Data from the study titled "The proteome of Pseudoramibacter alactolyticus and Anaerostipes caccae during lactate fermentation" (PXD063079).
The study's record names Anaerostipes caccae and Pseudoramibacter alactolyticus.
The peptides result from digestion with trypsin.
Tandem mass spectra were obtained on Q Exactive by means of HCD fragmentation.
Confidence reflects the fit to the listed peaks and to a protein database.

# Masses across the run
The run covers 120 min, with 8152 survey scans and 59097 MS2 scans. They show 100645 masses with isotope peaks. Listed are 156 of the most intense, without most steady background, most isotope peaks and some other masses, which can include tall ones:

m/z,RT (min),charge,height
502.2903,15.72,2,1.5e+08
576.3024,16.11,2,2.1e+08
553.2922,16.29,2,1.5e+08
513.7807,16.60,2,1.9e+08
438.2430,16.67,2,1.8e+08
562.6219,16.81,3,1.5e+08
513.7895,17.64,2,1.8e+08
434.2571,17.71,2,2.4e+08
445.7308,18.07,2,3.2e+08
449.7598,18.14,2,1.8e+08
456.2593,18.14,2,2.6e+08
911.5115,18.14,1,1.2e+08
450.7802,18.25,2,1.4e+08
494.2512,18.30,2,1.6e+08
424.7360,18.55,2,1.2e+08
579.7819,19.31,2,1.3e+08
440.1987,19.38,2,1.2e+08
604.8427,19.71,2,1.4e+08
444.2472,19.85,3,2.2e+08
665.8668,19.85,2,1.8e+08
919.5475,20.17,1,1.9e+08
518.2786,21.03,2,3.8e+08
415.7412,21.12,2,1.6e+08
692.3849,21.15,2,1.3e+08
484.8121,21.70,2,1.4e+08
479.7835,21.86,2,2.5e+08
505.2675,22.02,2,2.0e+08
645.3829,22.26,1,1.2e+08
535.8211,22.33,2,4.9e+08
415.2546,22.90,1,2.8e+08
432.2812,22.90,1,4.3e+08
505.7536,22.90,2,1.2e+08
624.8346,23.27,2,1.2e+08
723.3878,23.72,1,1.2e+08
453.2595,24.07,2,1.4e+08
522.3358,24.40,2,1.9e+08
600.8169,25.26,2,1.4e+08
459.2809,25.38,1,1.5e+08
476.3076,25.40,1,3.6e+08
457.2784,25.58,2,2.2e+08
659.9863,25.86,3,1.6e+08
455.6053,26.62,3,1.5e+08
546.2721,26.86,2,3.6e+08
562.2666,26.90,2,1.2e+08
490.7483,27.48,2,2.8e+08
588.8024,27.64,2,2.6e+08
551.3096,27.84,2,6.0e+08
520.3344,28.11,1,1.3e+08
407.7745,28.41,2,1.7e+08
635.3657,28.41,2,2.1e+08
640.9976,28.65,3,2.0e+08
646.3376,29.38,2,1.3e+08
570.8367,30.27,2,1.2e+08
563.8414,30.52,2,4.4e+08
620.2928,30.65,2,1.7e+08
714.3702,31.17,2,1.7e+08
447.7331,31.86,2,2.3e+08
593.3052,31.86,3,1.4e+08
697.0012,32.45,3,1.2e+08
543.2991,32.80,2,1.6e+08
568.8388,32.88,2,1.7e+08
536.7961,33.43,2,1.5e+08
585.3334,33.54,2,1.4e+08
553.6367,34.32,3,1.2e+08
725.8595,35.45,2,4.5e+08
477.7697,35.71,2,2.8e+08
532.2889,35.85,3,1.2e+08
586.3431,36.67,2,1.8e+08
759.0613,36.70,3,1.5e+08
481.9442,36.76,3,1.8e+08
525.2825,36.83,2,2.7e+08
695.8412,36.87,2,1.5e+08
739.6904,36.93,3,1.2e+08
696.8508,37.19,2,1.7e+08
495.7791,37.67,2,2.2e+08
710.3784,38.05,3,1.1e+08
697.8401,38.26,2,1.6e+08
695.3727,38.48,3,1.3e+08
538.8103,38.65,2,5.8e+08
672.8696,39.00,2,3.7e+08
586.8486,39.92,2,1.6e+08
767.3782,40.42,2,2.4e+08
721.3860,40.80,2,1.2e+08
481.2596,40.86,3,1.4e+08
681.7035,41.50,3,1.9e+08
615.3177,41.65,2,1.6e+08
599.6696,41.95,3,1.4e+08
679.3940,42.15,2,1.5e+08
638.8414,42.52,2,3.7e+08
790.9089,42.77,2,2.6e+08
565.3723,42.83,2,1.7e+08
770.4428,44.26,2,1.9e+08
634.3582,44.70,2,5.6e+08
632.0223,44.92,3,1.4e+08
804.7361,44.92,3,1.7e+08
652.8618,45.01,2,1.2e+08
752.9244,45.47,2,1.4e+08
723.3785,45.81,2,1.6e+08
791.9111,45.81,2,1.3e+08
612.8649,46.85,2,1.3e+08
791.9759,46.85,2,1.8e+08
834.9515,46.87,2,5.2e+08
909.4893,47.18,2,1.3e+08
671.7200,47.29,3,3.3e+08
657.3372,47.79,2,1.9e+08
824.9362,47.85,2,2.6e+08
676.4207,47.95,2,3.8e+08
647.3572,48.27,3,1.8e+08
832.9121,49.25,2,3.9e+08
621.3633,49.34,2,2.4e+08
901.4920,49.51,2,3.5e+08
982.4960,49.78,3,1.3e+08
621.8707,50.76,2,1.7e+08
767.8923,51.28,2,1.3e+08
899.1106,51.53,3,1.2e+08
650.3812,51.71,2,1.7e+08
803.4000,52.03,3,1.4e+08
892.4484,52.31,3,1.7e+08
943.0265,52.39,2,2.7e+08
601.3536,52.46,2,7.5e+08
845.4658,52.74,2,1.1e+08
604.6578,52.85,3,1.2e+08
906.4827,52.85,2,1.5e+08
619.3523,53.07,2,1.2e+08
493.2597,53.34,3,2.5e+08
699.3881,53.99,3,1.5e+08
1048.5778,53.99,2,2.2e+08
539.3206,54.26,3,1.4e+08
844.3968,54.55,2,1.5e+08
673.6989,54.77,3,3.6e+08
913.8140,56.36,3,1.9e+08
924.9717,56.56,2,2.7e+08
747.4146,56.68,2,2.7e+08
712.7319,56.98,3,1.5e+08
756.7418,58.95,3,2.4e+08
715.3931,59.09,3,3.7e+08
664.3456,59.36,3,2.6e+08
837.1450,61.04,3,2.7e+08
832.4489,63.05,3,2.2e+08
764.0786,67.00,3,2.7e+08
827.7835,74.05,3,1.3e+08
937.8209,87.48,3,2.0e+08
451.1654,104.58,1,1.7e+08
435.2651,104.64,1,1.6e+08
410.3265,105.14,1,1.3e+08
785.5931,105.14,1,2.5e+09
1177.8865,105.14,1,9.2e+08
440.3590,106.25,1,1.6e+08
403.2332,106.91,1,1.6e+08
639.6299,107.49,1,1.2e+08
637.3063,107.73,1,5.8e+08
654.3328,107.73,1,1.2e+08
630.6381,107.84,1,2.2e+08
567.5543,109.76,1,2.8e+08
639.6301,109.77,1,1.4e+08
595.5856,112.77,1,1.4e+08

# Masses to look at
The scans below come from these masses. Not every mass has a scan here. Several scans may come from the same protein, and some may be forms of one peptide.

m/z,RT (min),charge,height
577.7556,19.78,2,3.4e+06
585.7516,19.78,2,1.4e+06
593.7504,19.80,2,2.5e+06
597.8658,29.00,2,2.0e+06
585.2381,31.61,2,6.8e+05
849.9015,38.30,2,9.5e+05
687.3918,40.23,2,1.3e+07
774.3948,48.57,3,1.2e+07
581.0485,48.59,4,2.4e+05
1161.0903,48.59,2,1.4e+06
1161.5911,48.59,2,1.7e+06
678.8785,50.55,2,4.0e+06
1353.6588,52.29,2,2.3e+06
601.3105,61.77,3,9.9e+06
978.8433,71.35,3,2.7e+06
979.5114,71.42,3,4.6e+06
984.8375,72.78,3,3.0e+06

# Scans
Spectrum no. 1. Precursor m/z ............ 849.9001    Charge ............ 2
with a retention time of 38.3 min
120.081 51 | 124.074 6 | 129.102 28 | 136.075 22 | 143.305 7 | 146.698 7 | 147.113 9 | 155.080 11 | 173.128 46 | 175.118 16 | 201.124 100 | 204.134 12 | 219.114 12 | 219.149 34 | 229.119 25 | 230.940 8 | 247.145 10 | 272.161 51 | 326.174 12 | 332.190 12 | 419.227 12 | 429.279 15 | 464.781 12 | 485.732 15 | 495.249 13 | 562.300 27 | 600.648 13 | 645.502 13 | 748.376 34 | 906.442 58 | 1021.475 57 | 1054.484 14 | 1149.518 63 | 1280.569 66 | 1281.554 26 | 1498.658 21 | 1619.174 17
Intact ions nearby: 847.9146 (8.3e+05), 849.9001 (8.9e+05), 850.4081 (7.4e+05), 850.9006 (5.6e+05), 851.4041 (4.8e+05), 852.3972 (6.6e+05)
Peaks accounted for: 175.118 -> y1 +R, 562.300 -> y6, 748.376 -> y7 +W, 906.442 -> y9 +GT, 1021.475 -> y10 +N(deam), 1149.518 -> y11 +Q, 1280.569 -> y12 +M, 1498.658 -> y14 +AF, 201.124 -> b2 +TV, 272.161 -> b3 +A, 419.227 -> b4 +F, 173.128 -> a2, 219.114 -> int(AF), 120.081 -> immonium F
Best candidate: TVAFMQN(deam)GTWAATSGR 99%
Protein: Metallo-beta-lactamase domain protein (ANACAC_01512, B0MD69, Anaerostipes caccae)

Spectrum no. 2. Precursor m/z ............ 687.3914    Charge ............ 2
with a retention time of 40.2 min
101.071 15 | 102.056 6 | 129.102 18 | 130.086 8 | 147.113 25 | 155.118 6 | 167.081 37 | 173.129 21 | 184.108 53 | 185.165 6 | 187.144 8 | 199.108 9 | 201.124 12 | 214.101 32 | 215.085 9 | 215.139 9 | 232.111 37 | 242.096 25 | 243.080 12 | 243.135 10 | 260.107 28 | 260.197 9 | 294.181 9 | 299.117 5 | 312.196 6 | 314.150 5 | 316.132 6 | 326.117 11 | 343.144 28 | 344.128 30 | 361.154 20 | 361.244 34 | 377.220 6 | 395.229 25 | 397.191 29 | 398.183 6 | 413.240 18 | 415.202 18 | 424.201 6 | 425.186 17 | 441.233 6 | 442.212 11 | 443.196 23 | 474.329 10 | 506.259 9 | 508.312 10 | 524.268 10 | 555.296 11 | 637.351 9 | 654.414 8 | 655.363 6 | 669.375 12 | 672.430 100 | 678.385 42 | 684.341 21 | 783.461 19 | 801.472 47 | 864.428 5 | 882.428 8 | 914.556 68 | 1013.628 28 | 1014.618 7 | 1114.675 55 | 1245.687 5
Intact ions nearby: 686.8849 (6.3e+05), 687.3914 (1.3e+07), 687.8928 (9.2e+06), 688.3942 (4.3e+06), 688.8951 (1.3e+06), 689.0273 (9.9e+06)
Peaks accounted for: 147.113 -> y1 +K, 260.197 -> y2 +I, 361.244 -> y3 +T, 474.329 -> y4 +I, 672.430 -> y6 +PT, 801.472 -> y7 +E, 914.556 -> y8 +L, 1013.628 -> y9 +V, 1114.675 -> y10 +T, 260.107 -> b2 +QM, 361.154 -> b3 +T, 129.102 -> y1-H2O, 130.086 -> y1-NH3, 654.414 -> y6-H2O, 783.461 -> y7-H2O, 242.096 -> b2-H2O, 243.080 -> b2-NH3, 343.144 -> b3-H2O, 344.128 -> b3-NH3, 442.212 -> b4-H2O, 443.196 -> b4-NH3, 555.296 -> b5-H2O, 684.341 -> b6-H2O, 101.071 -> a1, 232.111 -> a2, 678.385 -> precursor-H2O(2+), 173.129 -> int(TV-CO), 187.144 -> int(TI-CO), 199.108 -> int(PT), 201.124 -> int(TV), 215.139 -> int(TI), 243.135 -> int(LE), 413.240 -> int(PTIT), 441.233 -> int(LEPT), 102.056 -> immonium E
Best candidate: QMTVLEPTITIK 99%
Protein: Metallo-beta-lactamase domain protein (ANACAC_01512, B0MD69, Anaerostipes caccae)

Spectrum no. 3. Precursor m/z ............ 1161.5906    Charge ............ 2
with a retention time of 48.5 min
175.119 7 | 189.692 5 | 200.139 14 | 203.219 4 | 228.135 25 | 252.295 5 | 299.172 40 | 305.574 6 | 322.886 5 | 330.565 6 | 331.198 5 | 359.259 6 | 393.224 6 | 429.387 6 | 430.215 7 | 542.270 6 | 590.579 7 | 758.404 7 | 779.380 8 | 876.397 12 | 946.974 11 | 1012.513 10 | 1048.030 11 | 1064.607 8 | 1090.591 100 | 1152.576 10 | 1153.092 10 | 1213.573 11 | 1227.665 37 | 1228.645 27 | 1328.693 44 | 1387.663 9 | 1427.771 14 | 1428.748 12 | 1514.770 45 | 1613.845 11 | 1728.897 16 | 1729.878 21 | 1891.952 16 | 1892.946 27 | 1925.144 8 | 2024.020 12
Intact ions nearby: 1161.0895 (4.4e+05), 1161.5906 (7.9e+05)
Peaks accounted for: 175.119 -> y1 +R, 393.224 -> y3 +AF, 1090.591 -> y10, 1227.665 -> y11 +H, 1328.693 -> y12 +T, 1427.771 -> y13 +V, 1613.845 -> y15 +VS, 1728.897 -> y16 +D, 1891.952 -> y17 +Y, 228.135 -> b2 +NI, 299.172 -> b3 +A, 430.215 -> b4 +M, 876.397 -> b8-H2O, 1213.573 -> b11-H2O, 200.139 -> a2, 1152.576 -> precursor-NH3(2+), 1892.946 -> y17 iso1
Best candidate: NIAMYDVSVTHPSVVVSEAFR picked at isotope +1 99%
Protein: Metallo-beta-lactamase domain protein (ANACAC_01512, B0MD69, Anaerostipes caccae)

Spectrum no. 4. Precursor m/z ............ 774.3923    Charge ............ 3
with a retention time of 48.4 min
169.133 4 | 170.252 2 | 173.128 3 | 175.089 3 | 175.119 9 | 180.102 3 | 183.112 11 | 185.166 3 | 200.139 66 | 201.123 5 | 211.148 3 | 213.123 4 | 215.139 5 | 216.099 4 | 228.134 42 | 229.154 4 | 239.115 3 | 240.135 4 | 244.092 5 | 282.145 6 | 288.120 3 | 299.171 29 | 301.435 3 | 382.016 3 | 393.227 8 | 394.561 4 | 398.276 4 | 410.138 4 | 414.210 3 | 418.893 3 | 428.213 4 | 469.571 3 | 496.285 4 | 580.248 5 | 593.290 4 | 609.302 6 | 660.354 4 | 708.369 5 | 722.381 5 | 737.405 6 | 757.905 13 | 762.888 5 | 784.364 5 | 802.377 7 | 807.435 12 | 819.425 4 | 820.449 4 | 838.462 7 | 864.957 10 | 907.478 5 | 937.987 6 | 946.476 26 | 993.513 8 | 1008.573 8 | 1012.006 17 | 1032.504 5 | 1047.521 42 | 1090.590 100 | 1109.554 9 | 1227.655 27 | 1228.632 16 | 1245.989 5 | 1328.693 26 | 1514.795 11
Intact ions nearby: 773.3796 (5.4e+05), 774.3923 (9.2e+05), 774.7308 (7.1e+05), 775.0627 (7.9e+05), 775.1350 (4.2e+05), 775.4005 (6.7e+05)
Peaks accounted for: 175.119 -> y1 +R, 393.227 -> y3 +AF, 609.302 -> y5 +SE, 708.369 -> y6 +V, 807.435 -> y7 +V, 1090.590 -> y10 +PSV, 1227.655 -> y11 +H, 1328.693 -> y12 +T, 1514.795 -> y14 +SV, 757.905 -> y14(2+), 864.957 -> y16(2+) +DV, 946.476 -> y17(2+) +Y, 1012.006 -> y18(2+) +M, 1047.521 -> y19(2+) +A, 228.134 -> b2 +NI, 299.171 -> b3 +A, 282.145 -> b3-NH3, 200.139 -> a2, 173.128 -> int(VT-CO), 183.112 -> int(VT-H2O), 201.123 -> int(VT), 239.115 -> int(TH), 288.120 -> int(SEA), 410.138 -> int(MYD)
Best candidate: NIAMYDVSVTHPSVVVSEAFR 99%
Protein: Metallo-beta-lactamase domain protein (ANACAC_01512, B0MD69, Anaerostipes caccae)

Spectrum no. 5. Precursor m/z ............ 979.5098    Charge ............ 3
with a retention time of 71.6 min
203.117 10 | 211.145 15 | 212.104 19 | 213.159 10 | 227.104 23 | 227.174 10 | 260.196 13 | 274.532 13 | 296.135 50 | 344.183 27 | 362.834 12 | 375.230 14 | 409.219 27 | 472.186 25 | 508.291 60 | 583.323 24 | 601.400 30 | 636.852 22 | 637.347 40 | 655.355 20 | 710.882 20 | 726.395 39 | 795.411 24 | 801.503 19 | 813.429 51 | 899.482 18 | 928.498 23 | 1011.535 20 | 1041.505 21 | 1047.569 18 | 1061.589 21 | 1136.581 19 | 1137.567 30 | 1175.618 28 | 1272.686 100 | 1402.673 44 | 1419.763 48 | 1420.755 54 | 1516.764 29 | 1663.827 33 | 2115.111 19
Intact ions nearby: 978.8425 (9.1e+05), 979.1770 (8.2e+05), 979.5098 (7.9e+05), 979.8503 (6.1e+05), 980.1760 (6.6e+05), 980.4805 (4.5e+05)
Peaks accounted for: 260.196 -> y2 +LK, 375.230 -> y3 +D, 601.400 -> y5 +LL, 801.503 -> y7 +TV, 1061.589 -> y9 +ME, 1175.618 -> y10 +N, 1272.686 -> y11 +P, 636.852 -> y11(2+), 1419.763 -> y12 +F, 296.135 -> b3 +ASH, 409.219 -> b4 +L, 508.291 -> b5 +V, 655.355 -> b6 +F, 726.395 -> b7 +A, 813.429 -> b8 +S, 1011.535 -> b10 +PT, 1402.673 -> b14, 637.347 -> b6-H2O, 795.411 -> b8-H2O, 212.104 -> int(PN), 213.159 -> int(LV), 227.174 -> int(LL), 472.186 -> int(PNME), 1420.755 -> y12 iso1
Best candidate: ASHLVFASPTYNGGIFPNMETVLLDLK picked at isotope +2 75%; or ASHLVFASPTYN(deam)GGIFPNMETVLLDLK picked at isotope +1 25%
A deamidated peptide is hard to tell from a heavier isotope of the unmodified one.
Protein: Metallo-beta-lactamase domain protein (ANACAC_01512, B0MD69, Anaerostipes caccae)

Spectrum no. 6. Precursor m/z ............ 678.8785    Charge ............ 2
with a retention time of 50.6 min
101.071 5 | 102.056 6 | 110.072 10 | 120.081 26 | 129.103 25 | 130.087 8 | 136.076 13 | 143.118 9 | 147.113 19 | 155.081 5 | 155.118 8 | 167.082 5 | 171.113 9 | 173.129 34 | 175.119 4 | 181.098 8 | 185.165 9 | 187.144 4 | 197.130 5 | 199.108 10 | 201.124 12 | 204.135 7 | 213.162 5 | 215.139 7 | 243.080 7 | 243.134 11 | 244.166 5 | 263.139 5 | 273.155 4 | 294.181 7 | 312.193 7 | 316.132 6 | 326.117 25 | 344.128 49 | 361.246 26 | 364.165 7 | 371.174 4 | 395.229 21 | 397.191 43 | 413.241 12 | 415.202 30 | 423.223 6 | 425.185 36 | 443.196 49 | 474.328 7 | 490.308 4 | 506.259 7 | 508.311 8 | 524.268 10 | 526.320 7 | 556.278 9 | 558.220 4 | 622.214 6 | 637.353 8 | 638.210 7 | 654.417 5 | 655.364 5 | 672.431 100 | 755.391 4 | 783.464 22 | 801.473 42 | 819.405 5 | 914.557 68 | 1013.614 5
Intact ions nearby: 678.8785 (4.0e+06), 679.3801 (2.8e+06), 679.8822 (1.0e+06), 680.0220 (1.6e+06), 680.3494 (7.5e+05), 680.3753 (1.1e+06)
Relative to scan 2, this peptide measures about 17.03 Da lighter. Recurring here: scan 2's y1, y3, y4, y6, y7 and y8. Shifted by that mass: scan 2's b2 to 243.080, b3 to 344.128.
Peaks accounted for: 147.113 -> y1 +K, 361.246 -> y3 +TI, 474.328 -> y4 +I, 672.431 -> y6 +PT, 801.473 -> y7 +E, 914.557 -> y8 +L, 243.080 -> b2 +(pyro)-QM, 344.128 -> b3 +T, 443.196 -> b4 +V, 556.278 -> b5 +L, 129.103 -> y1-H2O, 130.087 -> y1-NH3, 654.417 -> y6-H2O, 783.464 -> y7-H2O, 326.117 -> b3-H2O, 425.185 -> b4-H2O, 316.132 -> a3, 415.202 -> a4, 171.113 -> int(PT-CO), 173.129 -> int(TV-CO), 181.098 -> int(PT-H2O), 185.165 -> int(VL-CO), 187.144 -> int(TI-CO), 197.130 -> int(TI-H2O), 199.108 -> int(PT), 201.124 -> int(TV), 213.162 -> int(VL), 215.139 -> int(TI), 243.134 -> int(LE), 294.181 -> int(PTI-H2O), 312.193 -> int(PTI), 413.241 -> int(PTIT), 526.320 -> int(PTITI), 101.071 -> immonium Q, 102.056 -> immonium E
Best candidate: (pyro)-QMTVLEPTITIK 99%
Protein: Metallo-beta-lactamase domain protein (ANACAC_01512, B0MD69, Anaerostipes caccae)

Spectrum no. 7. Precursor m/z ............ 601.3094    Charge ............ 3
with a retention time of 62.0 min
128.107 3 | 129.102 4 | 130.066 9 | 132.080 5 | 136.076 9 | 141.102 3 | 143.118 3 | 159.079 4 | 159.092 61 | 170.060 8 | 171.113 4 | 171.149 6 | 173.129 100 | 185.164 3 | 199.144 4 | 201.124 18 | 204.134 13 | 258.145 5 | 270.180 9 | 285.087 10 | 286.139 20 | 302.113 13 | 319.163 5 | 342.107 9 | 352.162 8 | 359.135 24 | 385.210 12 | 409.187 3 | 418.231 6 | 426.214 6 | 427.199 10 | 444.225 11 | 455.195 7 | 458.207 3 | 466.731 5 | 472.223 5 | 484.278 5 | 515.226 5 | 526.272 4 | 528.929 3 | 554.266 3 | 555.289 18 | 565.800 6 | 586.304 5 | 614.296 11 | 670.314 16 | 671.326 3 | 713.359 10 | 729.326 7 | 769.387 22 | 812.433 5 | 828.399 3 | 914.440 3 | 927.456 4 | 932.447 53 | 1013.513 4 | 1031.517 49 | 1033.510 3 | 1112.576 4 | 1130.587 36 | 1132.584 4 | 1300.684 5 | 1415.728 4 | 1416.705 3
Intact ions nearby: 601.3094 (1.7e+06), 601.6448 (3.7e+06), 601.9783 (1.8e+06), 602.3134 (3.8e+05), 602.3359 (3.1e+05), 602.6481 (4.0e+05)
Peaks accounted for: nothing assigned
Best candidate: no peptide assigned

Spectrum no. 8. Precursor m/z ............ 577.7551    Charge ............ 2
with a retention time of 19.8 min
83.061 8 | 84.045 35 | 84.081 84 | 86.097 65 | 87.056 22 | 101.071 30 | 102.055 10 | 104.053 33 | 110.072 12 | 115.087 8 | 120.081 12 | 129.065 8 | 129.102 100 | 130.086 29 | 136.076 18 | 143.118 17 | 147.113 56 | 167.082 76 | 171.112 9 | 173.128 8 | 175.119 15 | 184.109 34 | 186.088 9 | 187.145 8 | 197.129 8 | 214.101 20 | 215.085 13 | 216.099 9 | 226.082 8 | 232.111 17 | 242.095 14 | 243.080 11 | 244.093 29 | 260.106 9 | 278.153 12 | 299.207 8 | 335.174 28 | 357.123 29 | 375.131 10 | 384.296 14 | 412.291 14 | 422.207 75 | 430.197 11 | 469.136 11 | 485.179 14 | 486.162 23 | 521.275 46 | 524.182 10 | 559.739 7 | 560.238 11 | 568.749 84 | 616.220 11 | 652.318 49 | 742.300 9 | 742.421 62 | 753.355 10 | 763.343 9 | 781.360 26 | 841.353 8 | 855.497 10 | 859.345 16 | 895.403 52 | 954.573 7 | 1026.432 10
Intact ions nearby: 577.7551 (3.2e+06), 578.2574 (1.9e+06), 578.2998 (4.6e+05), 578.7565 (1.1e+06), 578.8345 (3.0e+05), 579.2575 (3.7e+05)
Peaks accounted for: 147.113 -> y1 +K, 278.153 -> y2 +M, 335.174 -> y3 +G, 422.207 -> y4 +S, 521.275 -> y5 +V, 652.318 -> y6 +M, 781.360 -> y7 +E, 895.403 -> y8 +N, 260.106 -> b2 +QM, 129.102 -> y1-H2O, 130.086 -> y1-NH3, 763.343 -> y7-H2O, 242.095 -> b2-H2O, 243.080 -> b2-NH3, 357.123 -> b3-NH3, 485.179 -> b4-H2O, 486.162 -> b4-NH3, 616.220 -> b5-H2O, 859.345 -> b8-H2O, 101.071 -> a1, 232.111 -> a2, 568.749 -> precursor-H2O(2+), 216.099 -> int(NE-CO), 226.082 -> int(NE-H2O), 244.093 -> int(NE), 375.131 -> int(MNE), 84.045 -> immonium E-H2O, 84.081 -> immonium K-NH3, 87.056 -> immonium N, 102.055 -> immonium E, 104.053 -> immonium M
Best candidate: QMNEMVSGMK 99%
Protein: Metallo-beta-lactamase domain protein (ANACAC_01512, B0MD69, Anaerostipes caccae)
Apparently also in the isolation window: KAVIPAAGLGTR (2+, m/z 577.36): 175.119 -> y1, 299.207 -> b3, 412.291 -> b4, 742.421 -> y8, 954.573 -> y10

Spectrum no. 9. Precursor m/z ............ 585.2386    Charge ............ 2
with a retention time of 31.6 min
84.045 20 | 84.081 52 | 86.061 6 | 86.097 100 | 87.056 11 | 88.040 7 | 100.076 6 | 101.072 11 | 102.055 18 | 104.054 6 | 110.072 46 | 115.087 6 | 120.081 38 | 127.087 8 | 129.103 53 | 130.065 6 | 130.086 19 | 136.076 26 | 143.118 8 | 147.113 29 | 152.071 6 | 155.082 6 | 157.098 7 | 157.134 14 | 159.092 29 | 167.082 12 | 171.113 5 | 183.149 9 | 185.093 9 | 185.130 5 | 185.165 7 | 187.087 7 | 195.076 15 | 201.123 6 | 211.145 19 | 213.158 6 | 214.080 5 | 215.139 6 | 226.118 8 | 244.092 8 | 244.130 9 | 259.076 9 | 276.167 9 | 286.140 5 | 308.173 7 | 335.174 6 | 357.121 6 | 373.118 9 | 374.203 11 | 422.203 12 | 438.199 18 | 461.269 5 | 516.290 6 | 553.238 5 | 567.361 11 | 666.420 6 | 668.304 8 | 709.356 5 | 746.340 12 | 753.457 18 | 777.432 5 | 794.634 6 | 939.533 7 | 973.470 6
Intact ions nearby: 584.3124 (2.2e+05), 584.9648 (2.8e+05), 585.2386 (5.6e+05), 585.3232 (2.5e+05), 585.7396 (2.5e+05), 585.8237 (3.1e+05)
Against scan 8, the neutral mass is about 14.97 Da heavier. Shared peaks include that scan's y1, y3 and y4.
Peaks accounted for: 147.113 -> y1 +K, 335.174 -> y3 +GM, 422.203 -> y4 +S, 668.304 -> y6 +M(ox)V, 259.076 -> b2 +(pyro)-QM(ox), 373.118 -> b3 +N, 129.103 -> y1-H2O, 130.086 -> y1-NH3, 195.076 -> b2-CH4SO, 84.045 -> a1, 553.238 -> precursor-CH4SO(2+), 84.081 -> immonium K-NH3, 87.056 -> immonium N, 101.072 -> immonium Q, 102.055 -> immonium E, 104.054 -> immonium M
Best candidate: (pyro)-QM(ox)NEM(ox)VSGMK 85%
Protein: Metallo-beta-lactamase domain protein (ANACAC_01512, B0MD69, Anaerostipes caccae)

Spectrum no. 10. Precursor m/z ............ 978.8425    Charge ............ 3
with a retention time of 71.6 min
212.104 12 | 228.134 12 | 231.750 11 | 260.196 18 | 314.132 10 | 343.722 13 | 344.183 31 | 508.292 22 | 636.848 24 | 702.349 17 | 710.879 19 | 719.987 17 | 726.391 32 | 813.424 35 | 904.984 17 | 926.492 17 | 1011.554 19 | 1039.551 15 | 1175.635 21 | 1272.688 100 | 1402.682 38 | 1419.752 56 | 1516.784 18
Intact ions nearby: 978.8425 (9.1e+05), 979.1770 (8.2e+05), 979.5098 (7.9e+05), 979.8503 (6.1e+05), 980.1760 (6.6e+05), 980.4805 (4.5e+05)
Peaks accounted for: 260.196 -> y2 +LK, 1175.635 -> y10, 1272.688 -> y11 +P, 636.848 -> y11(2+), 1419.752 -> y12 +F, 508.292 -> b5, 726.391 -> b7 +FA, 813.424 -> b8 +S, 1402.682 -> b14, 212.104 -> int(PN), 228.134 -> int(GGI)
Best candidate: ASHLVFASPTYNGGIFPNMETVLLDLK 90%
Protein: Metallo-beta-lactamase domain protein (ANACAC_01512, B0MD69, Anaerostipes caccae)

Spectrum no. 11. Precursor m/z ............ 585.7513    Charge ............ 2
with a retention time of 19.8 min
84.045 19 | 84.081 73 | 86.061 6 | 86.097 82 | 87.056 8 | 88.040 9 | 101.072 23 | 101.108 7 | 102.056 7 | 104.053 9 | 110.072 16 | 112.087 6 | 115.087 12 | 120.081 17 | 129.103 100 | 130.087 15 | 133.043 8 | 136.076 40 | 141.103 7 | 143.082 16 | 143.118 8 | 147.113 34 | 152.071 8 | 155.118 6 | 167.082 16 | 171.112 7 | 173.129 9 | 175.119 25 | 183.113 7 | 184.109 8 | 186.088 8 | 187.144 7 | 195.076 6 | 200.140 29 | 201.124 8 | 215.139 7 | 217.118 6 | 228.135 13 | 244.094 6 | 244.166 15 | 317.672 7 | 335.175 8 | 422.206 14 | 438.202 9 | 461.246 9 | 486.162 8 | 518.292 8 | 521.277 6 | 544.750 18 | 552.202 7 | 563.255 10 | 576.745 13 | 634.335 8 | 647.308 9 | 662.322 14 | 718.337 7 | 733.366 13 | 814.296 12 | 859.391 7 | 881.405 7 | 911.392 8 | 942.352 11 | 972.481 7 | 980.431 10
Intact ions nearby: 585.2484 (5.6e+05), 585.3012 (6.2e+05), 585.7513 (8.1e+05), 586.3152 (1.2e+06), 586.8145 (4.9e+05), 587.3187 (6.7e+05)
Relative to scan 9, the neutral mass is about 1.03 Da heavier. Recurring here: scan 9's y1, y3 and y4.
Peaks accounted for: 147.113 -> y1 +K, 335.175 -> y3 +GM, 422.206 -> y4 +S, 521.277 -> y5 +V, 911.392 -> y8 +NEM(ox), 129.103 -> y1-H2O, 130.087 -> y1-NH3, 486.162 -> b4-NH3, 101.072 -> a1, 576.745 -> precursor-H2O(2+), 84.045 -> immonium E-H2O, 84.081 -> immonium K-NH3, 87.056 -> immonium N, 101.108 -> immonium K, 102.056 -> immonium E, 104.053 -> immonium M
Best candidate: QMNEM(ox)VSGMK 90%
Protein: Metallo-beta-lactamase domain protein (ANACAC_01512, B0MD69, Anaerostipes caccae)

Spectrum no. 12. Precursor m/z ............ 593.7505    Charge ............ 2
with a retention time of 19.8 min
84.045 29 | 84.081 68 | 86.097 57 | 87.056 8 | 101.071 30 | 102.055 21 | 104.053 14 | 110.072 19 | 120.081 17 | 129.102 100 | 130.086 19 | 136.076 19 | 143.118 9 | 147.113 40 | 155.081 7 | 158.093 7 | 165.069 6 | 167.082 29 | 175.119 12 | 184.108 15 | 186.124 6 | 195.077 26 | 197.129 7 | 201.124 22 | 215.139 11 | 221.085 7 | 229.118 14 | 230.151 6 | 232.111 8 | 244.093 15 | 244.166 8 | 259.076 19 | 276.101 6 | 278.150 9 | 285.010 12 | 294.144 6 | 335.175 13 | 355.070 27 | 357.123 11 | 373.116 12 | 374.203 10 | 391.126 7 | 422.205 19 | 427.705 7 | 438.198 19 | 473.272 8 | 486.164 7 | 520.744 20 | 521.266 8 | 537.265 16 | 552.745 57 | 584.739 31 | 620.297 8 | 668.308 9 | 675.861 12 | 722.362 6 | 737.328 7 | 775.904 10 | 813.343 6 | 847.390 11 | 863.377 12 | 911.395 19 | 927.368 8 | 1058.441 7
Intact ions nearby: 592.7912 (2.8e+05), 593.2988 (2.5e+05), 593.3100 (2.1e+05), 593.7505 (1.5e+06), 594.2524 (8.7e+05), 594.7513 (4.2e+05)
Against scan 11, this peptide measures about 16.00 Da heavier. Recurring here: scan 11's y1, y3, y4, y5 and y8.
Peaks accounted for: 147.113 -> y1 +K, 278.150 -> y2 +M, 335.175 -> y3 +G, 422.205 -> y4 +S, 521.266 -> y5 +V, 668.308 -> y6 +M(ox), 911.395 -> y8 +NE, 1058.441 -> y9 +M(ox), 276.101 -> b2 +QM(ox), 129.102 -> y1-H2O, 130.086 -> y1-NH3, 259.076 -> b2-NH3, 373.116 -> b3-NH3, 101.071 -> a1, 584.739 -> precursor-H2O(2+), 391.126 -> int(M(ox)NE), 84.045 -> immonium E-H2O, 84.081 -> immonium K-NH3, 87.056 -> immonium N, 102.055 -> immonium E, 104.053 -> immonium M
Best candidate: QM(ox)NEM(ox)VSGMK 98%
Protein: Metallo-beta-lactamase domain protein (ANACAC_01512, B0MD69, Anaerostipes caccae)

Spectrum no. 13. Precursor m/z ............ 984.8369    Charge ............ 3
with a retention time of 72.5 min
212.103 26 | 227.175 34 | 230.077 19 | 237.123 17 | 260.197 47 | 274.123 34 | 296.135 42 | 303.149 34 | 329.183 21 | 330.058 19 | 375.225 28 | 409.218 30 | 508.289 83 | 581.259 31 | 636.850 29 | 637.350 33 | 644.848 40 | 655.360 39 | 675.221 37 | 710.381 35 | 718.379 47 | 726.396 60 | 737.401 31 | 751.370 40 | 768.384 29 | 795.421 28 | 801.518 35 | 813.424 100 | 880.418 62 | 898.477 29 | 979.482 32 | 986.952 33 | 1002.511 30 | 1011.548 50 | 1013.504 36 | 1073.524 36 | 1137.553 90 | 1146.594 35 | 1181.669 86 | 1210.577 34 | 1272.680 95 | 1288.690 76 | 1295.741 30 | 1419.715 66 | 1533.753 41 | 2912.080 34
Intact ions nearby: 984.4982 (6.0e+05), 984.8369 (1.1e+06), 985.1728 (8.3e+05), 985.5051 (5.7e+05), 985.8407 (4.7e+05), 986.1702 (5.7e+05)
Peaks accounted for: 260.197 -> y2 +LK, 375.225 -> y3 +D, 801.518 -> y7, 1288.690 -> y11, 644.848 -> y11(2+), 718.379 -> y12(2+) +F, 296.135 -> b3 +ASH, 409.218 -> b4 +L, 508.289 -> b5 +V, 655.360 -> b6 +F, 726.396 -> b7 +A, 813.424 -> b8 +S, 637.350 -> b6-H2O, 795.421 -> b8-H2O, 230.077 -> int(N(deam)GG)
Best candidate: ASHLVFASPTYN(deam)GGIFPNM(ox)ETVLLDLK picked at isotope +1 90%
Protein: Metallo-beta-lactamase domain protein (ANACAC_01512, B0MD69, Anaerostipes caccae)

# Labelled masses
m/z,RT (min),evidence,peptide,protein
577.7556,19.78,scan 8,QMNEMVSGMK,Metallo-beta-lactamase domain protein (B0MD69)
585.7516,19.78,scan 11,QMNEM(ox)VSGMK,Metallo-beta-lactamase domain protein (B0MD69)
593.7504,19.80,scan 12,QM(ox)NEM(ox)VSGMK,Metallo-beta-lactamase domain protein (B0MD69)
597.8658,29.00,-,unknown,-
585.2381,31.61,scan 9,(pyro)-QM(ox)NEM(ox)VSGMK,Metallo-beta-lactamase domain protein (B0MD69)
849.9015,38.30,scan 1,TVAFMQN(deam)GTWAATSGR,Metallo-beta-lactamase domain protein (B0MD69)
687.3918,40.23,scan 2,QMTVLEPTITIK,Metallo-beta-lactamase domain protein (B0MD69)
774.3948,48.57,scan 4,NIAMYDVSVTHPSVVVSEAFR,Metallo-beta-lactamase domain protein (B0MD69)
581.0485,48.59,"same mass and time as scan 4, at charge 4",NIAMYDVSVTHPSVVVSEAFR,Metallo-beta-lactamase domain protein (B0MD69)
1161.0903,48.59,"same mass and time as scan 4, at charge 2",NIAMYDVSVTHPSVVVSEAFR,Metallo-beta-lactamase domain protein (B0MD69)
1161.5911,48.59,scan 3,NIAMYDVSVTHPSVVVSEAFR picked at isotope +1,Metallo-beta-lactamase domain protein (B0MD69)
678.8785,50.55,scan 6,(pyro)-QMTVLEPTITIK,Metallo-beta-lactamase domain protein (B0MD69)
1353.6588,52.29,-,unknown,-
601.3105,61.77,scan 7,unknown,-
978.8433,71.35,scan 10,ASHLVFASPTYNGGIFPNMETVLLDLK,Metallo-beta-lactamase domain protein (B0MD69)
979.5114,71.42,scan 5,ASHLVFASPTYNGGIFPNMETVLLDLK picked at isotope +2 (uncertain),Metallo-beta-lactamase domain protein (B0MD69)
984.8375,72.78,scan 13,ASHLVFASPTYN(deam)GGIFPNM(ox)ETVLLDLK picked at isotope +1,Metallo-beta-lactamase domain protein (B0MD69)

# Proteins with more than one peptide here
- Scans 1, 2, 3, 4, 5, 6, 8, 9, 10, 11, 12 and 13: 5 peptides of Metallo-beta-lactamase domain protein (ANACAC_01512, B0MD69, Anaerostipes caccae). These scans cover residues 283-330 and 338-375 of its 398 residues.